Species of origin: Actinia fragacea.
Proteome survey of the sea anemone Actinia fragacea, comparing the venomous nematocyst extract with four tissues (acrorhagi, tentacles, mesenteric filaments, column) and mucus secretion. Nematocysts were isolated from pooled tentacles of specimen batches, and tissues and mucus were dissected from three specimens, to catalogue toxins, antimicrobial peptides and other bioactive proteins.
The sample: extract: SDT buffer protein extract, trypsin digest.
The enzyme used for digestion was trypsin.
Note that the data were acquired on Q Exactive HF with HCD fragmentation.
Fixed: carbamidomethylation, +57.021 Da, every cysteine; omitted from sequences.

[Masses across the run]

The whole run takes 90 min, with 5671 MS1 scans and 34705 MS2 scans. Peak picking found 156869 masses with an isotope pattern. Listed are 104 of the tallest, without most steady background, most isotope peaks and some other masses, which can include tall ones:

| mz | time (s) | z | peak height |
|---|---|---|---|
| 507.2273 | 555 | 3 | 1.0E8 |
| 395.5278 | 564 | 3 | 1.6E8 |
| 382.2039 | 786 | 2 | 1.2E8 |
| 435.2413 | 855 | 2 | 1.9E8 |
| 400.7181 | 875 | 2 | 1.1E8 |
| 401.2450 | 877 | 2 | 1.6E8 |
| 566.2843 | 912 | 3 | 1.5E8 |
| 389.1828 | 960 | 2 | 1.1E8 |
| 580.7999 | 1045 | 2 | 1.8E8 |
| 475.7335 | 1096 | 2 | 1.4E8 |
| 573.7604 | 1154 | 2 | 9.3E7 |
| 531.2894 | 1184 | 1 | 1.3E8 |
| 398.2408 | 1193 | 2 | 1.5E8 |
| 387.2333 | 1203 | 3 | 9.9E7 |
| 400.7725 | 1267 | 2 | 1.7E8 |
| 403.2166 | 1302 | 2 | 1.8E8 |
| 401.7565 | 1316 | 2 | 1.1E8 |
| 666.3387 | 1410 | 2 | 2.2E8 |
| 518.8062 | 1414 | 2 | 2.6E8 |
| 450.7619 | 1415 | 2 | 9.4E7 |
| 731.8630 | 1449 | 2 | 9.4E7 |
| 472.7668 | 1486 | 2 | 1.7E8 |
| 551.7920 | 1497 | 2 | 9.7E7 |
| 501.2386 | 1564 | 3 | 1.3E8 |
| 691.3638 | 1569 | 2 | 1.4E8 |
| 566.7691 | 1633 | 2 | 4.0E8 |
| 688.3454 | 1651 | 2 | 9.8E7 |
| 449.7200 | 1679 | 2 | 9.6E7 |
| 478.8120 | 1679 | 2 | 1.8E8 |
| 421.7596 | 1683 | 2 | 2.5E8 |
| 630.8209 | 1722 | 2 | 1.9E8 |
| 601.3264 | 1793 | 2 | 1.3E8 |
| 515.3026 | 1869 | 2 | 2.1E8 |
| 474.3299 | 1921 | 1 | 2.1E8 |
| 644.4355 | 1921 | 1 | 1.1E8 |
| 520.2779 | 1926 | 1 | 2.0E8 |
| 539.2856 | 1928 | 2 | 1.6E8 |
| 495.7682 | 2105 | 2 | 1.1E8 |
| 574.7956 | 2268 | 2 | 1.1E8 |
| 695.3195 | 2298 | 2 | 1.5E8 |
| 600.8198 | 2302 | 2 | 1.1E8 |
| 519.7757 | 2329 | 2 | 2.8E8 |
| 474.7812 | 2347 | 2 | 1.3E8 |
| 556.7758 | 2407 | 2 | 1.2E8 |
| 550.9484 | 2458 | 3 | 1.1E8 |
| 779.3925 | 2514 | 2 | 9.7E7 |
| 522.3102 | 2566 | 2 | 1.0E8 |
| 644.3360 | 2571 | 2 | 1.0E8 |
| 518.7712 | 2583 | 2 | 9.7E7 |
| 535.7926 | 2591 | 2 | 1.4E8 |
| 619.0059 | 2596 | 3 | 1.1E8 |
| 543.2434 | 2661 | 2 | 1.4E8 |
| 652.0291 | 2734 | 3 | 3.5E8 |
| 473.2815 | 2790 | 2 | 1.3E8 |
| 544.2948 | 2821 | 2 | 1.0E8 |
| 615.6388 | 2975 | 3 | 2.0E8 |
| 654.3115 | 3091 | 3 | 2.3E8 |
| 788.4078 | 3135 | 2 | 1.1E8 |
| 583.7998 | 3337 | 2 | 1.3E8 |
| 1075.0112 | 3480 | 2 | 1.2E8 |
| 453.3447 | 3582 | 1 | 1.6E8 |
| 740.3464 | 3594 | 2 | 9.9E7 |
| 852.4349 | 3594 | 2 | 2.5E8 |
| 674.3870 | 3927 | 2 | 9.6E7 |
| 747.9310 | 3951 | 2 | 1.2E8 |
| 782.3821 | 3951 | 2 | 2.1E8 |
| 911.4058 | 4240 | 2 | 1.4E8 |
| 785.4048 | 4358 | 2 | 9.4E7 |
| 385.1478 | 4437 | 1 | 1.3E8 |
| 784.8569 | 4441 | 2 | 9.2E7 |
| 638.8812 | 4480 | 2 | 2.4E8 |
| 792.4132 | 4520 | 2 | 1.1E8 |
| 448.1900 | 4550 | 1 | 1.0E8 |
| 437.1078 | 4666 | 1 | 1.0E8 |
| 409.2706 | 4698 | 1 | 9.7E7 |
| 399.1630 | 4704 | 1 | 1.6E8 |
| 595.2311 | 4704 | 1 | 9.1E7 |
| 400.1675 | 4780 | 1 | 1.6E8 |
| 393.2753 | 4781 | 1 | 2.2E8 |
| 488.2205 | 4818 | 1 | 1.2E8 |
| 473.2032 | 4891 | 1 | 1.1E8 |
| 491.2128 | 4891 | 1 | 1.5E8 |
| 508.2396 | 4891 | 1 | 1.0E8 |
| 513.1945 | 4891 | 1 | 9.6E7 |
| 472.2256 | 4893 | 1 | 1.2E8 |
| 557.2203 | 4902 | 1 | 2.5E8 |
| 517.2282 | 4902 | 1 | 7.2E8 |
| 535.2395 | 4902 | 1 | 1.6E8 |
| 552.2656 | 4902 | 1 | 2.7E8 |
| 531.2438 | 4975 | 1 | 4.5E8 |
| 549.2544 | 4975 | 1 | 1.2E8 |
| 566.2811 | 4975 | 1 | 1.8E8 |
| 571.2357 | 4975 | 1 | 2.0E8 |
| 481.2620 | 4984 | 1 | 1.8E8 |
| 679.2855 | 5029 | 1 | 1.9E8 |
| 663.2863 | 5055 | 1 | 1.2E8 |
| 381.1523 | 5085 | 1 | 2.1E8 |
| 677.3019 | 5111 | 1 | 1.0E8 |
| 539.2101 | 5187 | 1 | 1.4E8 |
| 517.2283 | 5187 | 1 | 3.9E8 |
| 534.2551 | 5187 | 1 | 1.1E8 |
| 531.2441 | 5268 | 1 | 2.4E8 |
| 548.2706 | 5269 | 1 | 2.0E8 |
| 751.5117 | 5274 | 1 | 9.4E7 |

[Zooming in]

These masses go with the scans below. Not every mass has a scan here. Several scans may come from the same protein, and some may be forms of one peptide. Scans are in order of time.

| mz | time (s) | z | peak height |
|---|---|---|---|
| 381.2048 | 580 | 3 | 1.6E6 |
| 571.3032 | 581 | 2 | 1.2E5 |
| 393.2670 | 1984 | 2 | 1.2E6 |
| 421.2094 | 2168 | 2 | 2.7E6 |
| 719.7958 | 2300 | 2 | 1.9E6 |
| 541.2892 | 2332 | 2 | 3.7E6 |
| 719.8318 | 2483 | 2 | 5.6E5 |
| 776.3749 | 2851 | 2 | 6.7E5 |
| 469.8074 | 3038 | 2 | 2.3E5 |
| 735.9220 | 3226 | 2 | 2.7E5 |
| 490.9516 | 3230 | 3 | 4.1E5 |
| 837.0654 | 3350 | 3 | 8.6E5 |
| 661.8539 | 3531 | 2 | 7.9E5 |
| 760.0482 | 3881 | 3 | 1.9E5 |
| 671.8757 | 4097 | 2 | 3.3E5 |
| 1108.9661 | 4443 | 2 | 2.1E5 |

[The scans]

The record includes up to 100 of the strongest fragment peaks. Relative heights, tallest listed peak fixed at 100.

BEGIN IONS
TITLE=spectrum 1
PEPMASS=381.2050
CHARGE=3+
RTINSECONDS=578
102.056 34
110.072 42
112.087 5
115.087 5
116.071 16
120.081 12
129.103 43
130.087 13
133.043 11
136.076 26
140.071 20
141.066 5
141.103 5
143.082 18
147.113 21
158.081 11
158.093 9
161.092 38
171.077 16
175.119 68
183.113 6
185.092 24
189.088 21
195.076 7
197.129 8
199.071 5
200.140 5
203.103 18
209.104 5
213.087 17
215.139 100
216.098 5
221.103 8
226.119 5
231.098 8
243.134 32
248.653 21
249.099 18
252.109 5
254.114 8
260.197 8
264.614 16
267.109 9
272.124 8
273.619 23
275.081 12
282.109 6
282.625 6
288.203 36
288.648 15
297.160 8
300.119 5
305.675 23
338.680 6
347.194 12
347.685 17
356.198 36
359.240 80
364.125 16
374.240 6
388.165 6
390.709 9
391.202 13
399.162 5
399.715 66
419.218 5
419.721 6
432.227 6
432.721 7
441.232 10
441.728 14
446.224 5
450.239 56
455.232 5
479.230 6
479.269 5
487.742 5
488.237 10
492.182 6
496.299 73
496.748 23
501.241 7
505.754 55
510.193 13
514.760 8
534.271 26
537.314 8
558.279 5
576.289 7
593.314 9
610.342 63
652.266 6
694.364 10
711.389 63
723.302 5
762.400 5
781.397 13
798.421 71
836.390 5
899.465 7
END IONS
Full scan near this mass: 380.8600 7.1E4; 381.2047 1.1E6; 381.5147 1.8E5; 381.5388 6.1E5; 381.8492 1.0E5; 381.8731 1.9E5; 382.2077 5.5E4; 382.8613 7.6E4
Explained peaks: 175.119 [y1+ +R] | 288.203 [y2+ +I] | 359.240 [y3+ +A] | 496.299 [y4+ +H] | 248.653 [y4++] | 610.342 [y5+ +N] | 305.675 [y5++] | 711.389 [y6+ +T] | 356.198 [y6++] | 798.421 [y7+ +S] | 399.715 [y7++] | 899.465 [y8+ +T] | 450.239 [y8++] | 514.760 [y9++ +E] | 243.134 [b2+ +IE] | 158.093 [y1-NH3+] | 479.269 [y4-NH3+] | 593.314 [y5-NH3+] | 297.160 [y5-NH3++] | 694.364 [y6-NH3+] | 347.194 [y6-H2O++] | 347.685 [y6-NH3++] | 781.397 [y7-NH3+] | 390.709 [y7-H2O++] | 391.202 [y7-NH3++] | 441.232 [y8-H2O++] | 441.728 [y8-NH3++] | 505.754 [y9-H2O++] | 836.390 [b8-H2O+] | 215.139 [a2+] | 161.092 [internal-TS-CO] | 171.077 [internal-TS-H2O] | 189.088 [internal-TS] | 203.103 [internal-ET-CO] | 209.104 [internal-HA] | 213.087 [internal-ET-H2O] | 216.098 [internal-TN] | 231.098 [internal-ET] | 252.109 [internal-NH] | 102.056 [immonium E] | 110.072 [immonium H] | 112.087 [immonium R-NH3]
ID: IETSTNHAIR, 99%

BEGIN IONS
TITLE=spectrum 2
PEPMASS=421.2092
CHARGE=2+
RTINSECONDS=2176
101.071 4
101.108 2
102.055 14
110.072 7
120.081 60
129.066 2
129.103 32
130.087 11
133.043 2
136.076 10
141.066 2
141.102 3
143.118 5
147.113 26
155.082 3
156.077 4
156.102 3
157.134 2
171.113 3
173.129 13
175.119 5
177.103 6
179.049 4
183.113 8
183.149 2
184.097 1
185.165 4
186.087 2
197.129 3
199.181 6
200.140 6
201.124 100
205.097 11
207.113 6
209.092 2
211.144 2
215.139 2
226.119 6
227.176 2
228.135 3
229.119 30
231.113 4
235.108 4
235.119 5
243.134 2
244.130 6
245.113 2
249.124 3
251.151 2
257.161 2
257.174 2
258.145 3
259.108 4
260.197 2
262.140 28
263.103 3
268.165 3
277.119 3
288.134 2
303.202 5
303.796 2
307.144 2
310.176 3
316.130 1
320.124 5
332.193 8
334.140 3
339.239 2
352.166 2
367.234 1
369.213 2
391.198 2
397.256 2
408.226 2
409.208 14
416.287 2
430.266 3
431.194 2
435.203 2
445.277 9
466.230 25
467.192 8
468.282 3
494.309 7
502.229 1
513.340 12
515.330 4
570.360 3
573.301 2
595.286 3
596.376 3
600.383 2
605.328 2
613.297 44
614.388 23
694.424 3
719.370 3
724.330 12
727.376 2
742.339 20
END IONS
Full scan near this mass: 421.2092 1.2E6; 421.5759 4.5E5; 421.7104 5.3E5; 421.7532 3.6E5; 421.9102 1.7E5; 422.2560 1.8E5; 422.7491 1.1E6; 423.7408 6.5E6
Explained peaks: 147.113 [y1+ +K] | 262.140 [y2+ +D] | 409.208 [y3+ +F] | 466.230 [y4+ +G] | 613.297 [y5+ +F] | 742.339 [y6+ +E] | 229.119 [b2+ +VE] | 129.103 [y1-H2O+] | 130.087 [y1-NH3+] | 244.130 [y2-H2O+] | 245.113 [y2-NH3+] | 391.198 [y3-H2O+] | 595.286 [y5-H2O+] | 724.330 [y6-H2O+] | 201.124 [a2+] | 177.103 [internal-FG-CO] | 205.097 [internal-FG] | 235.108 [internal-FD-CO] | 249.124 [internal-EF-CO] | 259.108 [internal-EF-H2O] | 263.103 [internal-FD] | 277.119 [internal-EF] | 316.130 [internal-EFG-H2O] | 320.124 [internal-GFD] | 334.140 [internal-EFG] | 352.166 [internal-FGF] | 467.192 [internal-FGFD] | 101.108 [immonium K] | 102.055 [immonium E] | 120.081 [immonium F]
ID: VEFGFDK, 99%

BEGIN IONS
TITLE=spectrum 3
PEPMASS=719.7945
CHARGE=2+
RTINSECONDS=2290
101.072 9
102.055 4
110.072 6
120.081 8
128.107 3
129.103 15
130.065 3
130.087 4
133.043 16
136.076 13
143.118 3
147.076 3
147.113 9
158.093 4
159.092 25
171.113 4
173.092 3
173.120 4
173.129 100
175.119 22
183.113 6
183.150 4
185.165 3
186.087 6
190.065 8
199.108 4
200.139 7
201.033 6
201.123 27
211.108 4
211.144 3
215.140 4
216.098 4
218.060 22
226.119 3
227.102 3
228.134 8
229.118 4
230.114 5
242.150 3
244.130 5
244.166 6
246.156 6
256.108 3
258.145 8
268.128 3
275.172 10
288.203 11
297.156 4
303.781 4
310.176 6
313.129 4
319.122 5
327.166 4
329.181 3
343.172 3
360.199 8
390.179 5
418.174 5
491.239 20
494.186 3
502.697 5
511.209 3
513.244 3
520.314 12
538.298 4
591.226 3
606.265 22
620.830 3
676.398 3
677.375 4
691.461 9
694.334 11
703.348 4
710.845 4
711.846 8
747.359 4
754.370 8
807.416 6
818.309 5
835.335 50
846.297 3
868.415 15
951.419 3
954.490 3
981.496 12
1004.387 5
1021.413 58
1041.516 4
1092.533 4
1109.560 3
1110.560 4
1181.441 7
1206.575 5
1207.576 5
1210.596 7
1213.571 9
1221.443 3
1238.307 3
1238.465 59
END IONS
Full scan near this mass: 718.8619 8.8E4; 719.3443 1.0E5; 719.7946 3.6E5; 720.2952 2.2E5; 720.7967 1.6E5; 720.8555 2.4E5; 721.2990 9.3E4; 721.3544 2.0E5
Explained peaks: 175.119 [y1+ +R] | 246.156 [y2+ +A] | 360.199 [y3+ +N] | 491.239 [y4+ +M] | 606.265 [y5+ +D] | 835.335 [y7+ +ND] | 1021.413 [y8+ +W] | 511.209 [y8++] | 1181.441 [y9+ +C] | 591.226 [y9++] | 1238.465 [y10+ +G] | 201.123 [b2+ +SI] | 258.145 [b3+ +G] | 418.174 [b4+ +C] | 158.093 [y1-NH3+] | 343.172 [y3-NH3+] | 818.309 [y7-NH3+] | 1004.387 [y8-NH3+] | 502.697 [y8-NH3++] | 1221.443 [y10-NH3+] | 183.113 [b2-H2O+] | 173.129 [a2+] | 390.179 [a4+] | 143.118 [internal-IG-CO] | 171.113 [internal-IG] | 186.087 [internal-NA] | 190.065 [internal-GC-CO] | 218.060 [internal-GC] | 133.043 [immonium C(cam)] | 159.092 [immonium W]
ID: SIGCWNDDMNAR, 99%

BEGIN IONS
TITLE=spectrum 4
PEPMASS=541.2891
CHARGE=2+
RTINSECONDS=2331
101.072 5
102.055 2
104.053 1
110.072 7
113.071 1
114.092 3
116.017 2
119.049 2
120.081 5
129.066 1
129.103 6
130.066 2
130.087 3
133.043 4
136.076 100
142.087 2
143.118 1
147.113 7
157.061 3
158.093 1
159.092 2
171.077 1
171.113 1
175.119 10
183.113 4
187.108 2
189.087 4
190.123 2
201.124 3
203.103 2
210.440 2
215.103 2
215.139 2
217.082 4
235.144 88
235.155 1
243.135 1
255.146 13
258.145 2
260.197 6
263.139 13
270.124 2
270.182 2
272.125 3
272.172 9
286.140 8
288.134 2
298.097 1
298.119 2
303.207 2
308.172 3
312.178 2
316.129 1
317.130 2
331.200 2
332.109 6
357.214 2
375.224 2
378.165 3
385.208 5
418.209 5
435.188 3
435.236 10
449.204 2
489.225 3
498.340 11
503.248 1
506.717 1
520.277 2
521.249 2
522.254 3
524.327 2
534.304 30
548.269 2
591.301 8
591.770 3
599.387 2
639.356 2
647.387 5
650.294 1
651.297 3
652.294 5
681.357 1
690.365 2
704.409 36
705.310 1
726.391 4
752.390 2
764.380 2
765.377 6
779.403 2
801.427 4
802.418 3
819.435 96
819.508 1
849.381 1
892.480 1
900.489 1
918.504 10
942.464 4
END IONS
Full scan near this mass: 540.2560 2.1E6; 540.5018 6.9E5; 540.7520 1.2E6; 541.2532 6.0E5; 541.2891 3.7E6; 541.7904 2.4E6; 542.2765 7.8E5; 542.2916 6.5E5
Explained peaks: 175.119 [y1+ +R] | 272.172 [y2+ +P] | 435.236 [y3+ +Y] | 534.304 [y4+ +V] | 647.387 [y5+ +I] | 704.409 [y6+ +G] | 819.435 [y7+ +D] | 918.504 [y8+ +V] | 263.139 [b2+ +YV] | 378.165 [b3+ +D] | 435.188 [b4+ +G] | 548.269 [b5+ +I] | 158.093 [y1-NH3+] | 255.146 [y2-NH3+] | 418.209 [y3-NH3+] | 801.427 [y7-H2O+] | 900.489 [y8-H2O+] | 235.144 [a2+] | 520.277 [a5+] | 143.118 [internal-GI-CO] | 171.113 [internal-GI] | 187.108 [internal-VD-CO] | 215.103 [internal-VD] | 270.182 [internal-GIV] | 272.125 [internal-VDG] | 286.140 [internal-DGI] | 385.208 [internal-VDGI] | 136.076 [immonium Y]
ID: YVDGIVYPR, 99%

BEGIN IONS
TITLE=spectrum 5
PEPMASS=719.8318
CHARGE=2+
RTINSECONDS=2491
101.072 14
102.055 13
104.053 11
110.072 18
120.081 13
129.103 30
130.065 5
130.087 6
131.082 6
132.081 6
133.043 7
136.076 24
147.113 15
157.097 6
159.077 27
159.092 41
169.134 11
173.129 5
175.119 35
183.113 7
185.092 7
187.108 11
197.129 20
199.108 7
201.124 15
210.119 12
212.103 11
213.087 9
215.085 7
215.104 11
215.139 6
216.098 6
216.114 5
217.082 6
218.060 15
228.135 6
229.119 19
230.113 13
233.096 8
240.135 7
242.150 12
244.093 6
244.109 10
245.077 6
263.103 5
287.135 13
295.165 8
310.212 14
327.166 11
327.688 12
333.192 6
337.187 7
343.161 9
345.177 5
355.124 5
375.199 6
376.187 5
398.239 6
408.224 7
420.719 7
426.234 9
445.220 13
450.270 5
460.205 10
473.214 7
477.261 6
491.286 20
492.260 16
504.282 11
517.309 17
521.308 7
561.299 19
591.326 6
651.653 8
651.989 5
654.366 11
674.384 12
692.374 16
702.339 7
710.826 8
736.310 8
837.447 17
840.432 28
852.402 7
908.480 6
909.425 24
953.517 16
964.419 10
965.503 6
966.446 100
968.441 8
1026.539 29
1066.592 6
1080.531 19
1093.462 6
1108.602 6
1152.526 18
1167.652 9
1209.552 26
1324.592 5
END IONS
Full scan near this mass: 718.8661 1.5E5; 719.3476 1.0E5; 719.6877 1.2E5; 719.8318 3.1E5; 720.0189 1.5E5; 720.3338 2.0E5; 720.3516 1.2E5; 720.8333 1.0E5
Explained peaks: 175.119 [y1+ +R] | 492.260 [y4+ +SMV] | 591.326 [y5+ +V] | 692.374 [y6+ +T] | 852.402 [y7+ +C] | 909.425 [y8+ +G] | 966.446 [y9+ +G] | 1152.526 [y10+ +W] | 1209.552 [y11+ +G] | 159.077 [b2+ +TG] | 230.113 [b3+ +A] | 287.135 [b4+ +G] | 473.214 [b5+ +W] | 212.103 [b3-H2O+] | 131.082 [a2+] | 445.220 [a5+] | 710.826 [parent-H2O++] | 104.053 [immonium M] | 133.043 [immonium C(cam)] | 159.092 [immonium W]
ID: TGAGWGGCTVSMVR, 99%

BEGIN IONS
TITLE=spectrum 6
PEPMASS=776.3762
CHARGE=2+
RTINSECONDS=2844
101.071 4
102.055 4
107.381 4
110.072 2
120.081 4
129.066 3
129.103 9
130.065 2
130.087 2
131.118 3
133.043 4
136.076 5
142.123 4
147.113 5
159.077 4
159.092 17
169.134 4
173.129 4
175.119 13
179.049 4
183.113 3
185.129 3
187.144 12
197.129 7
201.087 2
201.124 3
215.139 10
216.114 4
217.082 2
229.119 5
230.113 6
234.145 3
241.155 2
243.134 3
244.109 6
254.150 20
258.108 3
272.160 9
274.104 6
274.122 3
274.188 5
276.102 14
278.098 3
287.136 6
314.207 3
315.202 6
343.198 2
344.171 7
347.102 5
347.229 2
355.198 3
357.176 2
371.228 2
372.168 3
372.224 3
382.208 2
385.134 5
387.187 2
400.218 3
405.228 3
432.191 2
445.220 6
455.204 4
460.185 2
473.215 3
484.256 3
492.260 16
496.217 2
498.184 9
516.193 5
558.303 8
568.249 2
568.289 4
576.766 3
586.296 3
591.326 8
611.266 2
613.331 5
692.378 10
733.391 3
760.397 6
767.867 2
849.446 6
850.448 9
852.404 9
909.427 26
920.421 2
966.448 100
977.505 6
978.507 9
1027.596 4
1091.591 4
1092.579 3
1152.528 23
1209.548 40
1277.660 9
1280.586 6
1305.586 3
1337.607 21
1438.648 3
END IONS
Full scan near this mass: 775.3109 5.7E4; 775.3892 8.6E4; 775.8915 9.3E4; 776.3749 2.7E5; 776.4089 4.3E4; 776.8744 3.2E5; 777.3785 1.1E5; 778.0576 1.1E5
Relative to scan 5, the neutral mass is about 113.09 Da heavier. Shared peaks include that scan's y4+, y5+, y6+, y7+, y8+, y9+, y10+ and y11+. Moved by the same mass: scan 5's b2+ to 272.160 (b3+ here), b3+ to 343.198 (b4+ here), b4+ to 400.218 (b5+ here), b5+ to 586.296 (b6+ here).
Explained peaks: 175.119 [y1+ +R] | 274.188 [y2+ +V] | 405.228 [y3+ +M] | 492.260 [y4+ +S] | 591.326 [y5+ +V] | 692.378 [y6+ +T] | 852.404 [y7+ +C] | 909.427 [y8+ +G] | 966.448 [y9+ +G] | 1152.528 [y10+ +W] | 576.766 [y10++] | 1209.548 [y11+ +G] | 1280.586 [y12+ +A] | 1337.607 [y13+ +G] | 1438.648 [y14+ +T] | 215.139 [b2+ +LT] | 272.160 [b3+ +G] | 343.198 [b4+ +A] | 400.218 [b5+ +G] | 586.296 [b6+ +W] | 568.249 [y10-NH3++] | 197.129 [b2-H2O+] | 254.150 [b3-H2O+] | 382.208 [b5-H2O+] | 568.289 [b6-H2O+] | 187.144 [a2+] | 315.202 [a4+] | 372.224 [a5+] | 558.303 [a6+] | 767.867 [parent-NH3++] | 101.071 [internal-GA-CO] | 129.066 [internal-GA] | 159.077 [internal-TG] | 173.129 [internal-TV-CO] | 183.113 [internal-TV-H2O] | 201.124 [internal-TV] | 216.114 [internal-GW-CO] | 230.113 [internal-TGA] | 244.109 [internal-GW] | 287.136 [internal-TGAG] | 372.168 [internal-GAGW] | 133.043 [immonium C(cam)] | 159.092 [immonium W]
ID: LTGAGWGGCTVSMVR, 99%

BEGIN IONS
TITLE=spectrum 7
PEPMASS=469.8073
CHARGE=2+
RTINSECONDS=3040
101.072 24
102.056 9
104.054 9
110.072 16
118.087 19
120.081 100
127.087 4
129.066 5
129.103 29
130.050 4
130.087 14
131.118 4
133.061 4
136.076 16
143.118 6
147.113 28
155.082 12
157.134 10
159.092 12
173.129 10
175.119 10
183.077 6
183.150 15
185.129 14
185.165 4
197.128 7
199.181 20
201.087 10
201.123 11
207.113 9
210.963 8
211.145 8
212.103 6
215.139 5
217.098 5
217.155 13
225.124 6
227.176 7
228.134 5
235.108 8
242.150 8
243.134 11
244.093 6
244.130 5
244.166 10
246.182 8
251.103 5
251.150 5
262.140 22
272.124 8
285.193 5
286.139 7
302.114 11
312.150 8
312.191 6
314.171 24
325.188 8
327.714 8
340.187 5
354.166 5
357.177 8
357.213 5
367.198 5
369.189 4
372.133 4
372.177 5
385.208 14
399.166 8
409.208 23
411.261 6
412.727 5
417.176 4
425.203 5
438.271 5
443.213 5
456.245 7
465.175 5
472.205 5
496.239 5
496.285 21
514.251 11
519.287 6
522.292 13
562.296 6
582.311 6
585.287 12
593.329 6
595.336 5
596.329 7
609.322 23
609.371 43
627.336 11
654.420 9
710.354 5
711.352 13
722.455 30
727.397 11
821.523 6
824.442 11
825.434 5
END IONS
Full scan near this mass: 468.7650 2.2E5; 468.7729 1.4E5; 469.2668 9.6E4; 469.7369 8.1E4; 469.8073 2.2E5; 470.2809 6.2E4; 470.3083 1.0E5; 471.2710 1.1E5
Explained peaks: 118.087 [y1+ +V] | 217.155 [y2+ +V] | 654.420 [y6+] | 285.193 [b3+ +KGV] | 496.285 [b5+ +PN] | 609.371 [b6+ +I] | 722.455 [b7+ +L] | 821.523 [b8+ +V] | 411.261 [b8++]
ID: KGVPNILVV, 55% or another sequence or form, 45%

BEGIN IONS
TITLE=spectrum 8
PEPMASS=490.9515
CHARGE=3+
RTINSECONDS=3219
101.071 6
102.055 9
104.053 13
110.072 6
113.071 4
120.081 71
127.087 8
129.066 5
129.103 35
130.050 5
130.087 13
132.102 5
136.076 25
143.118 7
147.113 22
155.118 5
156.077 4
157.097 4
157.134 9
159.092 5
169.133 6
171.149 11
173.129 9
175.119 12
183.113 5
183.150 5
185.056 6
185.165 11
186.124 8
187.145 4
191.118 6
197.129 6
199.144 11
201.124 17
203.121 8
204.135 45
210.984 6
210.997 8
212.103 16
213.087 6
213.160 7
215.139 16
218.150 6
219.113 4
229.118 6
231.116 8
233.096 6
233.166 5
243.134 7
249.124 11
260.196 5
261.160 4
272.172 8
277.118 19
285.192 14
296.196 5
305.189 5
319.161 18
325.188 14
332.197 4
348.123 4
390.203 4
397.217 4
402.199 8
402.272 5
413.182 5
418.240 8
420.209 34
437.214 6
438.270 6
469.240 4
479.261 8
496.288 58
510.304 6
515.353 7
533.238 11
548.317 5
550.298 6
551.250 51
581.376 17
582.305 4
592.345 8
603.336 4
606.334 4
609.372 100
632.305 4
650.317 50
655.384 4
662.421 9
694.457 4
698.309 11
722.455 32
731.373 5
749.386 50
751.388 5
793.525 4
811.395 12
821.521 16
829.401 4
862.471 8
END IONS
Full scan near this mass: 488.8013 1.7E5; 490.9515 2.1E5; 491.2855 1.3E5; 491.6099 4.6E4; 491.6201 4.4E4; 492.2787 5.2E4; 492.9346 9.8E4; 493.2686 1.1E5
Explained peaks: 147.113 [y1+ +K] | 204.135 [y2+ +G] | 319.161 [y3+ +D] | 420.209 [y4+ +T] | 551.250 [y5+ +M] | 650.317 [y6+ +V] | 749.386 [y7+ +V] | 862.471 [y8+ +L] | 186.124 [b2+ +KG] | 285.192 [b3+ +V] | 496.288 [b5+ +PN] | 609.372 [b6+ +I] | 305.189 [b6++] | 722.455 [b7+ +L] | 821.521 [b8+ +V] | 129.103 [y1-H2O+] | 130.087 [y1-NH3+] | 402.199 [y4-H2O+] | 533.238 [y5-H2O+] | 632.305 [y6-H2O+] | 731.373 [y7-H2O+] | 183.113 [b4-NH3++] | 479.261 [b5-NH3+] | 592.345 [b6-NH3+] | 581.376 [a6+] | 694.457 [a7+] | 793.525 [a8+] | 157.097 [internal-GV] | 169.133 [internal-VP-CO] | 171.149 [internal-VV-CO] | 185.165 [internal-LV-CO] | 197.129 [internal-VP] | 199.144 [internal-VV] | 203.121 [internal-VM-CO] | 212.103 [internal-PN] | 213.160 [internal-LV] | 231.116 [internal-VM] | 233.096 [internal-MT] | 325.188 [internal-PNI] | 348.123 [internal-MTD] | 438.270 [internal-PNIL] | 104.053 [immonium M]
ID: KGVPNILVVMTDGK, 99%

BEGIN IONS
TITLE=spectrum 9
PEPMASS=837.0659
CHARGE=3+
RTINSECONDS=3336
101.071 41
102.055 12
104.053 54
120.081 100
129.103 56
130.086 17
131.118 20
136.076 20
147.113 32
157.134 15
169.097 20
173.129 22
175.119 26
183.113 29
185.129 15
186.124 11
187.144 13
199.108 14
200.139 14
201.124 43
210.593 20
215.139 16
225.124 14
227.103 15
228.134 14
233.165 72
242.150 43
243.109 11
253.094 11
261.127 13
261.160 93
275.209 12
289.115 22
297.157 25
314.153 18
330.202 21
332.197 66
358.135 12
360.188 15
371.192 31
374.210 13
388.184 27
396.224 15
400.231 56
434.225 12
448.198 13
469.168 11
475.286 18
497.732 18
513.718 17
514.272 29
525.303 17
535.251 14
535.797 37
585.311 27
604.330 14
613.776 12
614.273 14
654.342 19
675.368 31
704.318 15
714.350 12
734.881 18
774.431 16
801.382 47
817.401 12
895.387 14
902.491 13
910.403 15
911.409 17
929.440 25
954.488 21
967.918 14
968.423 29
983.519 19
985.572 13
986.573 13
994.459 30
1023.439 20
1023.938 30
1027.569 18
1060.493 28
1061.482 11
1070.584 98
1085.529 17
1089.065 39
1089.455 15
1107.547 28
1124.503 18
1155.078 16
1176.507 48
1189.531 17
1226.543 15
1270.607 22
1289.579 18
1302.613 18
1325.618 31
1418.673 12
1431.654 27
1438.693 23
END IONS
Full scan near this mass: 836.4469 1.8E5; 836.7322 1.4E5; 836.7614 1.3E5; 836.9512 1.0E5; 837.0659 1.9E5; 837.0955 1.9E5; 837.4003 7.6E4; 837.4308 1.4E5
Explained peaks: 147.113 [y1+ +K] | 275.209 [y2+ +K] | 525.303 [y4+ +SY] | 654.342 [y5+ +E] | 954.488 [y8+ +NSV] | 1085.529 [y9+ +M] | 1270.607 [y11+ +GQ] | 910.403 [y16++] | 967.918 [y17++ +N(deam)] | 261.160 [b2+ +LF] | 332.197 [b3+ +A] | 129.103 [y1-H2O+] | 130.086 [y1-NH3+] | 1023.439 [y18-NH3++] | 233.165 [a2+] | 243.109 [internal-GGQ] | 358.135 [internal-QN(deam)GG] | 101.071 [immonium Q] | 102.055 [immonium E] | 104.053 [immonium M] | 120.081 [immonium F] | 136.076 [immonium Y] | 968.423 [y17++ M+1] | 1023.938 [y18-NH3++ M+1]
ID: LFALQN(deam)GGQCFGQMNSVESYKK with an M+2 precursor, 90%

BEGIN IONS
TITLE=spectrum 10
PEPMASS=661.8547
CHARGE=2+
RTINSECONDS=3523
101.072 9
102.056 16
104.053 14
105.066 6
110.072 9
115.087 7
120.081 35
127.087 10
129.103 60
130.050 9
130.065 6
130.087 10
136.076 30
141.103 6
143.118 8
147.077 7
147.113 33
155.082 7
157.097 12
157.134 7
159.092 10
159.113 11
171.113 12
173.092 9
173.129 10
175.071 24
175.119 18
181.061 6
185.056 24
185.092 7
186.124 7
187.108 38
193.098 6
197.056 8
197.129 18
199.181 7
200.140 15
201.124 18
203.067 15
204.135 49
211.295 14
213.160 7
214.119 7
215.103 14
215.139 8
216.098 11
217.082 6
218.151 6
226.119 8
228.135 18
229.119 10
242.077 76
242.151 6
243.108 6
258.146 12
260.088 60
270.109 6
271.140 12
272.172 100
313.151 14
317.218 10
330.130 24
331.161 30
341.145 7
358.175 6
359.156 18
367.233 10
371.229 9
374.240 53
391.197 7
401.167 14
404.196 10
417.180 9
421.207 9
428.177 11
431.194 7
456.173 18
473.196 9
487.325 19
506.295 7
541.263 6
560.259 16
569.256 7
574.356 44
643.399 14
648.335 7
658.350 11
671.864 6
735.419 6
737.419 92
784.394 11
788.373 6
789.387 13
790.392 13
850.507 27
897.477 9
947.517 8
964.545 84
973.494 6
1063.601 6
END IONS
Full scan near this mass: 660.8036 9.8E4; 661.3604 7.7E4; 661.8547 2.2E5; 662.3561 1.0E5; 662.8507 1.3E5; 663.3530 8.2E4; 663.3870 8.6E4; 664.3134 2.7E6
Explained peaks: 147.113 [y1+ +K] | 204.135 [y2+ +G] | 317.218 [y3+ +I] | 374.240 [y4+ +G] | 487.325 [y5+ +L] | 574.356 [y6+ +S] | 737.419 [y7+ +Y] | 850.507 [y8+ +I] | 964.545 [y9+ +N] | 203.067 [b2+ +DS] | 260.088 [b3+ +G] | 359.156 [b4+ +V] | 473.196 [b5+ +N] | 129.103 [y1-H2O+] | 130.087 [y1-NH3+] | 186.124 [y2-H2O+] | 187.108 [y2-NH3+] | 947.517 [y9-NH3+] | 185.056 [b2-H2O+] | 242.077 [b3-H2O+] | 341.145 [b4-H2O+] | 456.173 [b5-NH3+] | 569.256 [b6-NH3+] | 175.071 [a2+] | 331.161 [a4+] | 143.118 [internal-LG-CO] | 157.097 [internal-GV] | 171.113 [internal-LG] | 173.129 [internal-SL-CO] | 200.140 [internal-NI-CO] | 201.124 [internal-SL] | 214.119 [internal-VN] | 228.135 [internal-NI] | 258.146 [internal-SLG] | 271.140 [internal-GVN] | 358.175 [internal-SGVN] | 371.229 [internal-SLGI] | 391.197 [internal-NIY] | 421.207 [internal-YSLG] | 136.076 [immonium Y]
ID: DSGVNIYSLGIGK, 99%

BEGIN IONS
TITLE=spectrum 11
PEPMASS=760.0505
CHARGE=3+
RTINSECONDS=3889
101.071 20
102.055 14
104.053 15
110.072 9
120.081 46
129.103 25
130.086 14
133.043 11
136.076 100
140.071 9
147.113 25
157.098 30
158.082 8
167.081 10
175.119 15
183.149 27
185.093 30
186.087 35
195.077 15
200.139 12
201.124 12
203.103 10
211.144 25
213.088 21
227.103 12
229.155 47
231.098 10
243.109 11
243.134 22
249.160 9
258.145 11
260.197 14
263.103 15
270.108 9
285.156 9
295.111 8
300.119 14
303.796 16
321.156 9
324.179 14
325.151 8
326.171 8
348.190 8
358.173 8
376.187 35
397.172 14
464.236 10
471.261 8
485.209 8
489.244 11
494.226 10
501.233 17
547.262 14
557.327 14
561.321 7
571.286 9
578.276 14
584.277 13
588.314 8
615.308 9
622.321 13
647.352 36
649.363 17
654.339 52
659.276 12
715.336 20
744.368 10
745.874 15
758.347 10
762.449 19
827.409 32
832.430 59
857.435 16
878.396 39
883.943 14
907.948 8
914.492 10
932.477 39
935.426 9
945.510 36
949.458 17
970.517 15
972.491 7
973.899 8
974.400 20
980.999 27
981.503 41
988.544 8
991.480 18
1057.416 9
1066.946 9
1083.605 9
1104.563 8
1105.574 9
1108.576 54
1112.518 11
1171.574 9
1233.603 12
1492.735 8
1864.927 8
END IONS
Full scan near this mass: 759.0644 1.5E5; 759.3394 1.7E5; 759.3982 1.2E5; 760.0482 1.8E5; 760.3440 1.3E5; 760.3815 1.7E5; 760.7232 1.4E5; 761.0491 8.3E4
Explained peaks: 147.113 [y1+ +K] | 464.236 [y4+ +STE] | 578.276 [y5+ +N] | 715.336 [y6+ +H] | 358.173 [y6++] | 878.396 [y7+ +Y] | 991.480 [y8+ +I] | 1104.563 [y9+ +L] | 1233.603 [y10+ +E] | 745.874 [y13++ +GSL] | 827.409 [y14++ +Y] | 883.943 [y15++ +L] | 932.477 [y16++ +P] | 980.999 [y17++ +P] | 654.339 [y17+++] | 231.098 [b2+ +ET] | 907.948 [b16++] | 129.103 [y1-H2O+] | 130.086 [y1-NH3+] | 258.145 [y2-H2O+] | 972.491 [y17-NH3++] | 213.088 [b2-H2O+] | 300.119 [b3-H2O+] | 397.172 [b4-H2O+] | 494.226 [b5-H2O+] | 102.055 [a1+] | 203.103 [a2+] | 471.261 [internal-PPLY] | 615.308 [internal-PPLYGS] | 110.072 [immonium H] | 136.076 [immonium Y] | 981.503 [y17++ M+1] | 1105.574 [y9+ M+1]
ID: ETSPPLYGSLELIYHNSTEK, 99%

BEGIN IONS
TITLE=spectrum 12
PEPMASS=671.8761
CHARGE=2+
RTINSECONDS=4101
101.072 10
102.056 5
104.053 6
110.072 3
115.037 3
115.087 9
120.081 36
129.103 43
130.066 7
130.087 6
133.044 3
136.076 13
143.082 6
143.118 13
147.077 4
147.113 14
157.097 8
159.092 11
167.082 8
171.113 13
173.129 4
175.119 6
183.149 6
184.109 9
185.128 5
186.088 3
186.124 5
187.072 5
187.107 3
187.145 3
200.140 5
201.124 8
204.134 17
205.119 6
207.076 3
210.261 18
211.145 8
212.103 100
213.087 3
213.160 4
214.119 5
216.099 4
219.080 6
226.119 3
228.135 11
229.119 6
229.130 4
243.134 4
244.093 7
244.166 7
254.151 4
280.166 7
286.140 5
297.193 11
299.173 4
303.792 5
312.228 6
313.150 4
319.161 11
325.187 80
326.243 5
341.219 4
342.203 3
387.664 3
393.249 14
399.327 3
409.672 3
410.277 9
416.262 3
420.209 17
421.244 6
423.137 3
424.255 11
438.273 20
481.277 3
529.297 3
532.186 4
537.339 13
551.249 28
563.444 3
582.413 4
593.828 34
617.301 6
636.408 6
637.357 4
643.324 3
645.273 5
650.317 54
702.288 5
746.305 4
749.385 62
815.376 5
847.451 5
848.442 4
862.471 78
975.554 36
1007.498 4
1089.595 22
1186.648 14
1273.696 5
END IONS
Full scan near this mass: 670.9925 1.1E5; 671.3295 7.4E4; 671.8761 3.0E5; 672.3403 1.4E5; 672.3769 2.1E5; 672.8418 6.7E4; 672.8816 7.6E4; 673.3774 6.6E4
Relative to scan 8, this peptide measures about 128.10 Da lighter. The peaks in common include that scan's y1+, y2+, y3+, y4+, y5+, y6+, y7+ and y8+. Shifted by that mass: scan 8's b3+ to 157.097 (b2+ here), b6+ to 481.277 (b5+ here).
Explained peaks: 147.113 [y1+ +K] | 204.134 [y2+ +G] | 319.161 [y3+ +D] | 420.209 [y4+ +T] | 551.249 [y5+ +M] | 650.317 [y6+ +V] | 749.385 [y7+ +V] | 862.471 [y8+ +L] | 975.554 [y9+ +I] | 1089.595 [y10+ +N] | 1186.648 [y11+ +P] | 593.828 [y11++] | 157.097 [b2+ +GV] | 254.151 [b3+ +P] | 481.277 [b5+ +NI] | 130.087 [y1-NH3+] | 186.124 [y2-H2O+] | 187.107 [y2-NH3+] | 129.103 [a2+] | 312.228 [internal-LVV] | 325.187 [internal-PNI] | 326.243 [internal-ILV] | 341.219 [internal-NIL] | 424.255 [internal-VPNI] | 438.273 [internal-PNIL] | 537.339 [internal-PNILV] | 636.408 [internal-PNILVV] | 104.053 [immonium M]
ID: GVPNILVVMTDGK, 99%

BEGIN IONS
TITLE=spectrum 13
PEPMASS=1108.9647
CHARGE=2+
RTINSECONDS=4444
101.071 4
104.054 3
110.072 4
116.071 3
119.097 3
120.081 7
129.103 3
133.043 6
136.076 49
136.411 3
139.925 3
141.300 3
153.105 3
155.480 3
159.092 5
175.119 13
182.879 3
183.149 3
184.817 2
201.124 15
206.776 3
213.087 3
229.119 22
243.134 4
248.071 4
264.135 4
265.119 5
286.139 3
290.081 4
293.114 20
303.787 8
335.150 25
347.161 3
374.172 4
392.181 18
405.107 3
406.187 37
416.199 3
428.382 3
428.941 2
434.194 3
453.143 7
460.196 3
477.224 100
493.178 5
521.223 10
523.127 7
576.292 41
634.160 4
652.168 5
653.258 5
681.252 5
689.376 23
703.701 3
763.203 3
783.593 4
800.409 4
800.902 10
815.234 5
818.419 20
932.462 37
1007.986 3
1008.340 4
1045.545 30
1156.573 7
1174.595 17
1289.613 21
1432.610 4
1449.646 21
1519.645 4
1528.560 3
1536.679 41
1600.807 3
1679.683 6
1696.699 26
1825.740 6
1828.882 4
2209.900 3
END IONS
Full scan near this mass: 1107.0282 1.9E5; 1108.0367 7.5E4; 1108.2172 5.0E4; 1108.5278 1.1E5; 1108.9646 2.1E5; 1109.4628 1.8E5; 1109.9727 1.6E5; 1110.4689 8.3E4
Explained peaks: 175.119 [y1+ +R] | 335.150 [y2+ +C] | 406.187 [y3+ +A] | 477.224 [y4+ +A] | 576.292 [y5+ +V] | 689.376 [y6+ +L] | 818.419 [y7+ +E] | 932.462 [y8+ +N] | 1045.545 [y9+ +L] | 1174.595 [y10+ +E] | 1289.613 [y11+ +D] | 1449.646 [y12+ +C] | 1536.679 [y13+ +S] | 1696.699 [y14+ +C] | 1825.740 [y15+ +E] | 229.119 [b2+ +DL] | 392.181 [b3+ +Y] | 521.223 [b4+ +E] | 681.252 [b5+ +C] | 1528.560 [b12+] | 460.196 [y4-NH3+] | 800.409 [y7-H2O+] | 1156.573 [y10-H2O+] | 1432.610 [y12-NH3+] | 1519.645 [y13-NH3+] | 1679.683 [y14-NH3+] | 374.172 [b3-H2O+] | 201.124 [a2+] | 653.258 [a5+] | 243.134 [internal-EL] | 248.071 [internal-CS] | 265.119 [internal-YE-CO] | 290.081 [internal-EC] | 293.114 [internal-YE] | 405.107 [internal-CDE] | 453.143 [internal-YEC] | 523.127 [internal-CSCD] | 133.043 [immonium C(cam)] | 136.076 [immonium Y]
ID: DLYECSCDELNELVAACR, 99%

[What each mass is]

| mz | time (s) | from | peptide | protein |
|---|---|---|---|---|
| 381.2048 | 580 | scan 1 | IETSTNHAIR | Collagen alpha-1(XII) chain-like isoform X1 (A0A6P8HM18) |
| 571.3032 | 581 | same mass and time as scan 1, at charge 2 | IETSTNHAIR | Collagen alpha-1(XII) chain-like isoform X1 (A0A6P8HM18) |
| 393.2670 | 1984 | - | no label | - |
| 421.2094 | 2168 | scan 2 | VEFGFDK | Collagen alpha-1(XII) chain-like isoform X1 (A0A6P8HM18) |
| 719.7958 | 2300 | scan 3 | SIGCWNDDMNAR | Collagen alpha-1(XII) chain-like isoform X1 (A0A6P8HM18) |
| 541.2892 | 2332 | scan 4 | YVDGIVYPR | Collagen alpha-1(XII) chain-like isoform X1 (A0A6P8HM18) |
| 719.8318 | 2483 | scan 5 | TGAGWGGCTVSMVR | N-acetylgalactosamine kinase-like (A0A6P8HWA6) |
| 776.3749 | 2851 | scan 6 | LTGAGWGGCTVSMVR | N-acetylgalactosamine kinase-like (A0A6P8HWA6) |
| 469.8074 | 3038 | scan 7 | KGVPNILVV (uncertain) | Collagen alpha-1(XII) chain-like isoform X1 (A0A6P8HM18), if the peptide is right |
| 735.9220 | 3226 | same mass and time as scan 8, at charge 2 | KGVPNILVVMTDGK | Collagen alpha-1(XII) chain-like isoform X1 (A0A6P8HM18) |
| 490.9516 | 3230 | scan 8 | KGVPNILVVMTDGK | Collagen alpha-1(XII) chain-like isoform X1 (A0A6P8HM18) |
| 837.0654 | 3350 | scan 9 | LFALQN(deam)GGQCFGQMNSVESYKK with an M+2 precursor | Collagen alpha-1(XII) chain-like isoform X1 (A0A6P8HM18) |
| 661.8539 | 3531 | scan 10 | DSGVNIYSLGIGK | Collagen alpha-1(XII) chain-like isoform X1 (A0A6P8HM18) |
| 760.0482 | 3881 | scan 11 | ETSPPLYGSLELIYHNSTEK | N-acetylgalactosamine kinase-like (A0A6P8HWA6) |
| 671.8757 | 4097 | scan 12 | GVPNILVVMTDGK | Collagen alpha-1(XII) chain-like isoform X1 (A0A6P8HM18) |
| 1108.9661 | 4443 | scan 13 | DLYECSCDELNELVAACR | N-acetylgalactosamine kinase-like (A0A6P8HWA6) |

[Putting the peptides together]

- Scans 1, 2, 3, 4, 8, 9, 10 and 12: 8 peptides of Collagen alpha-1(XII) chain-like isoform X1 (LOC116294037, A0A6P8HM18, Actinia tenebrosa). These scans cover residues 175-186, 224-245, 503-509, 519-527, 550-563, 816-828 and 1255-1264 of its 1353 residues. Scan 7 may belong here too.
- Scans 5, 6, 11 and 13: 4 peptides of N-acetylgalactosamine kinase-like (LOC116295842, A0A6P8HWA6, Actinia tenebrosa). These scans cover residues 15-34, 395-412 and 421-435 of its 479 residues.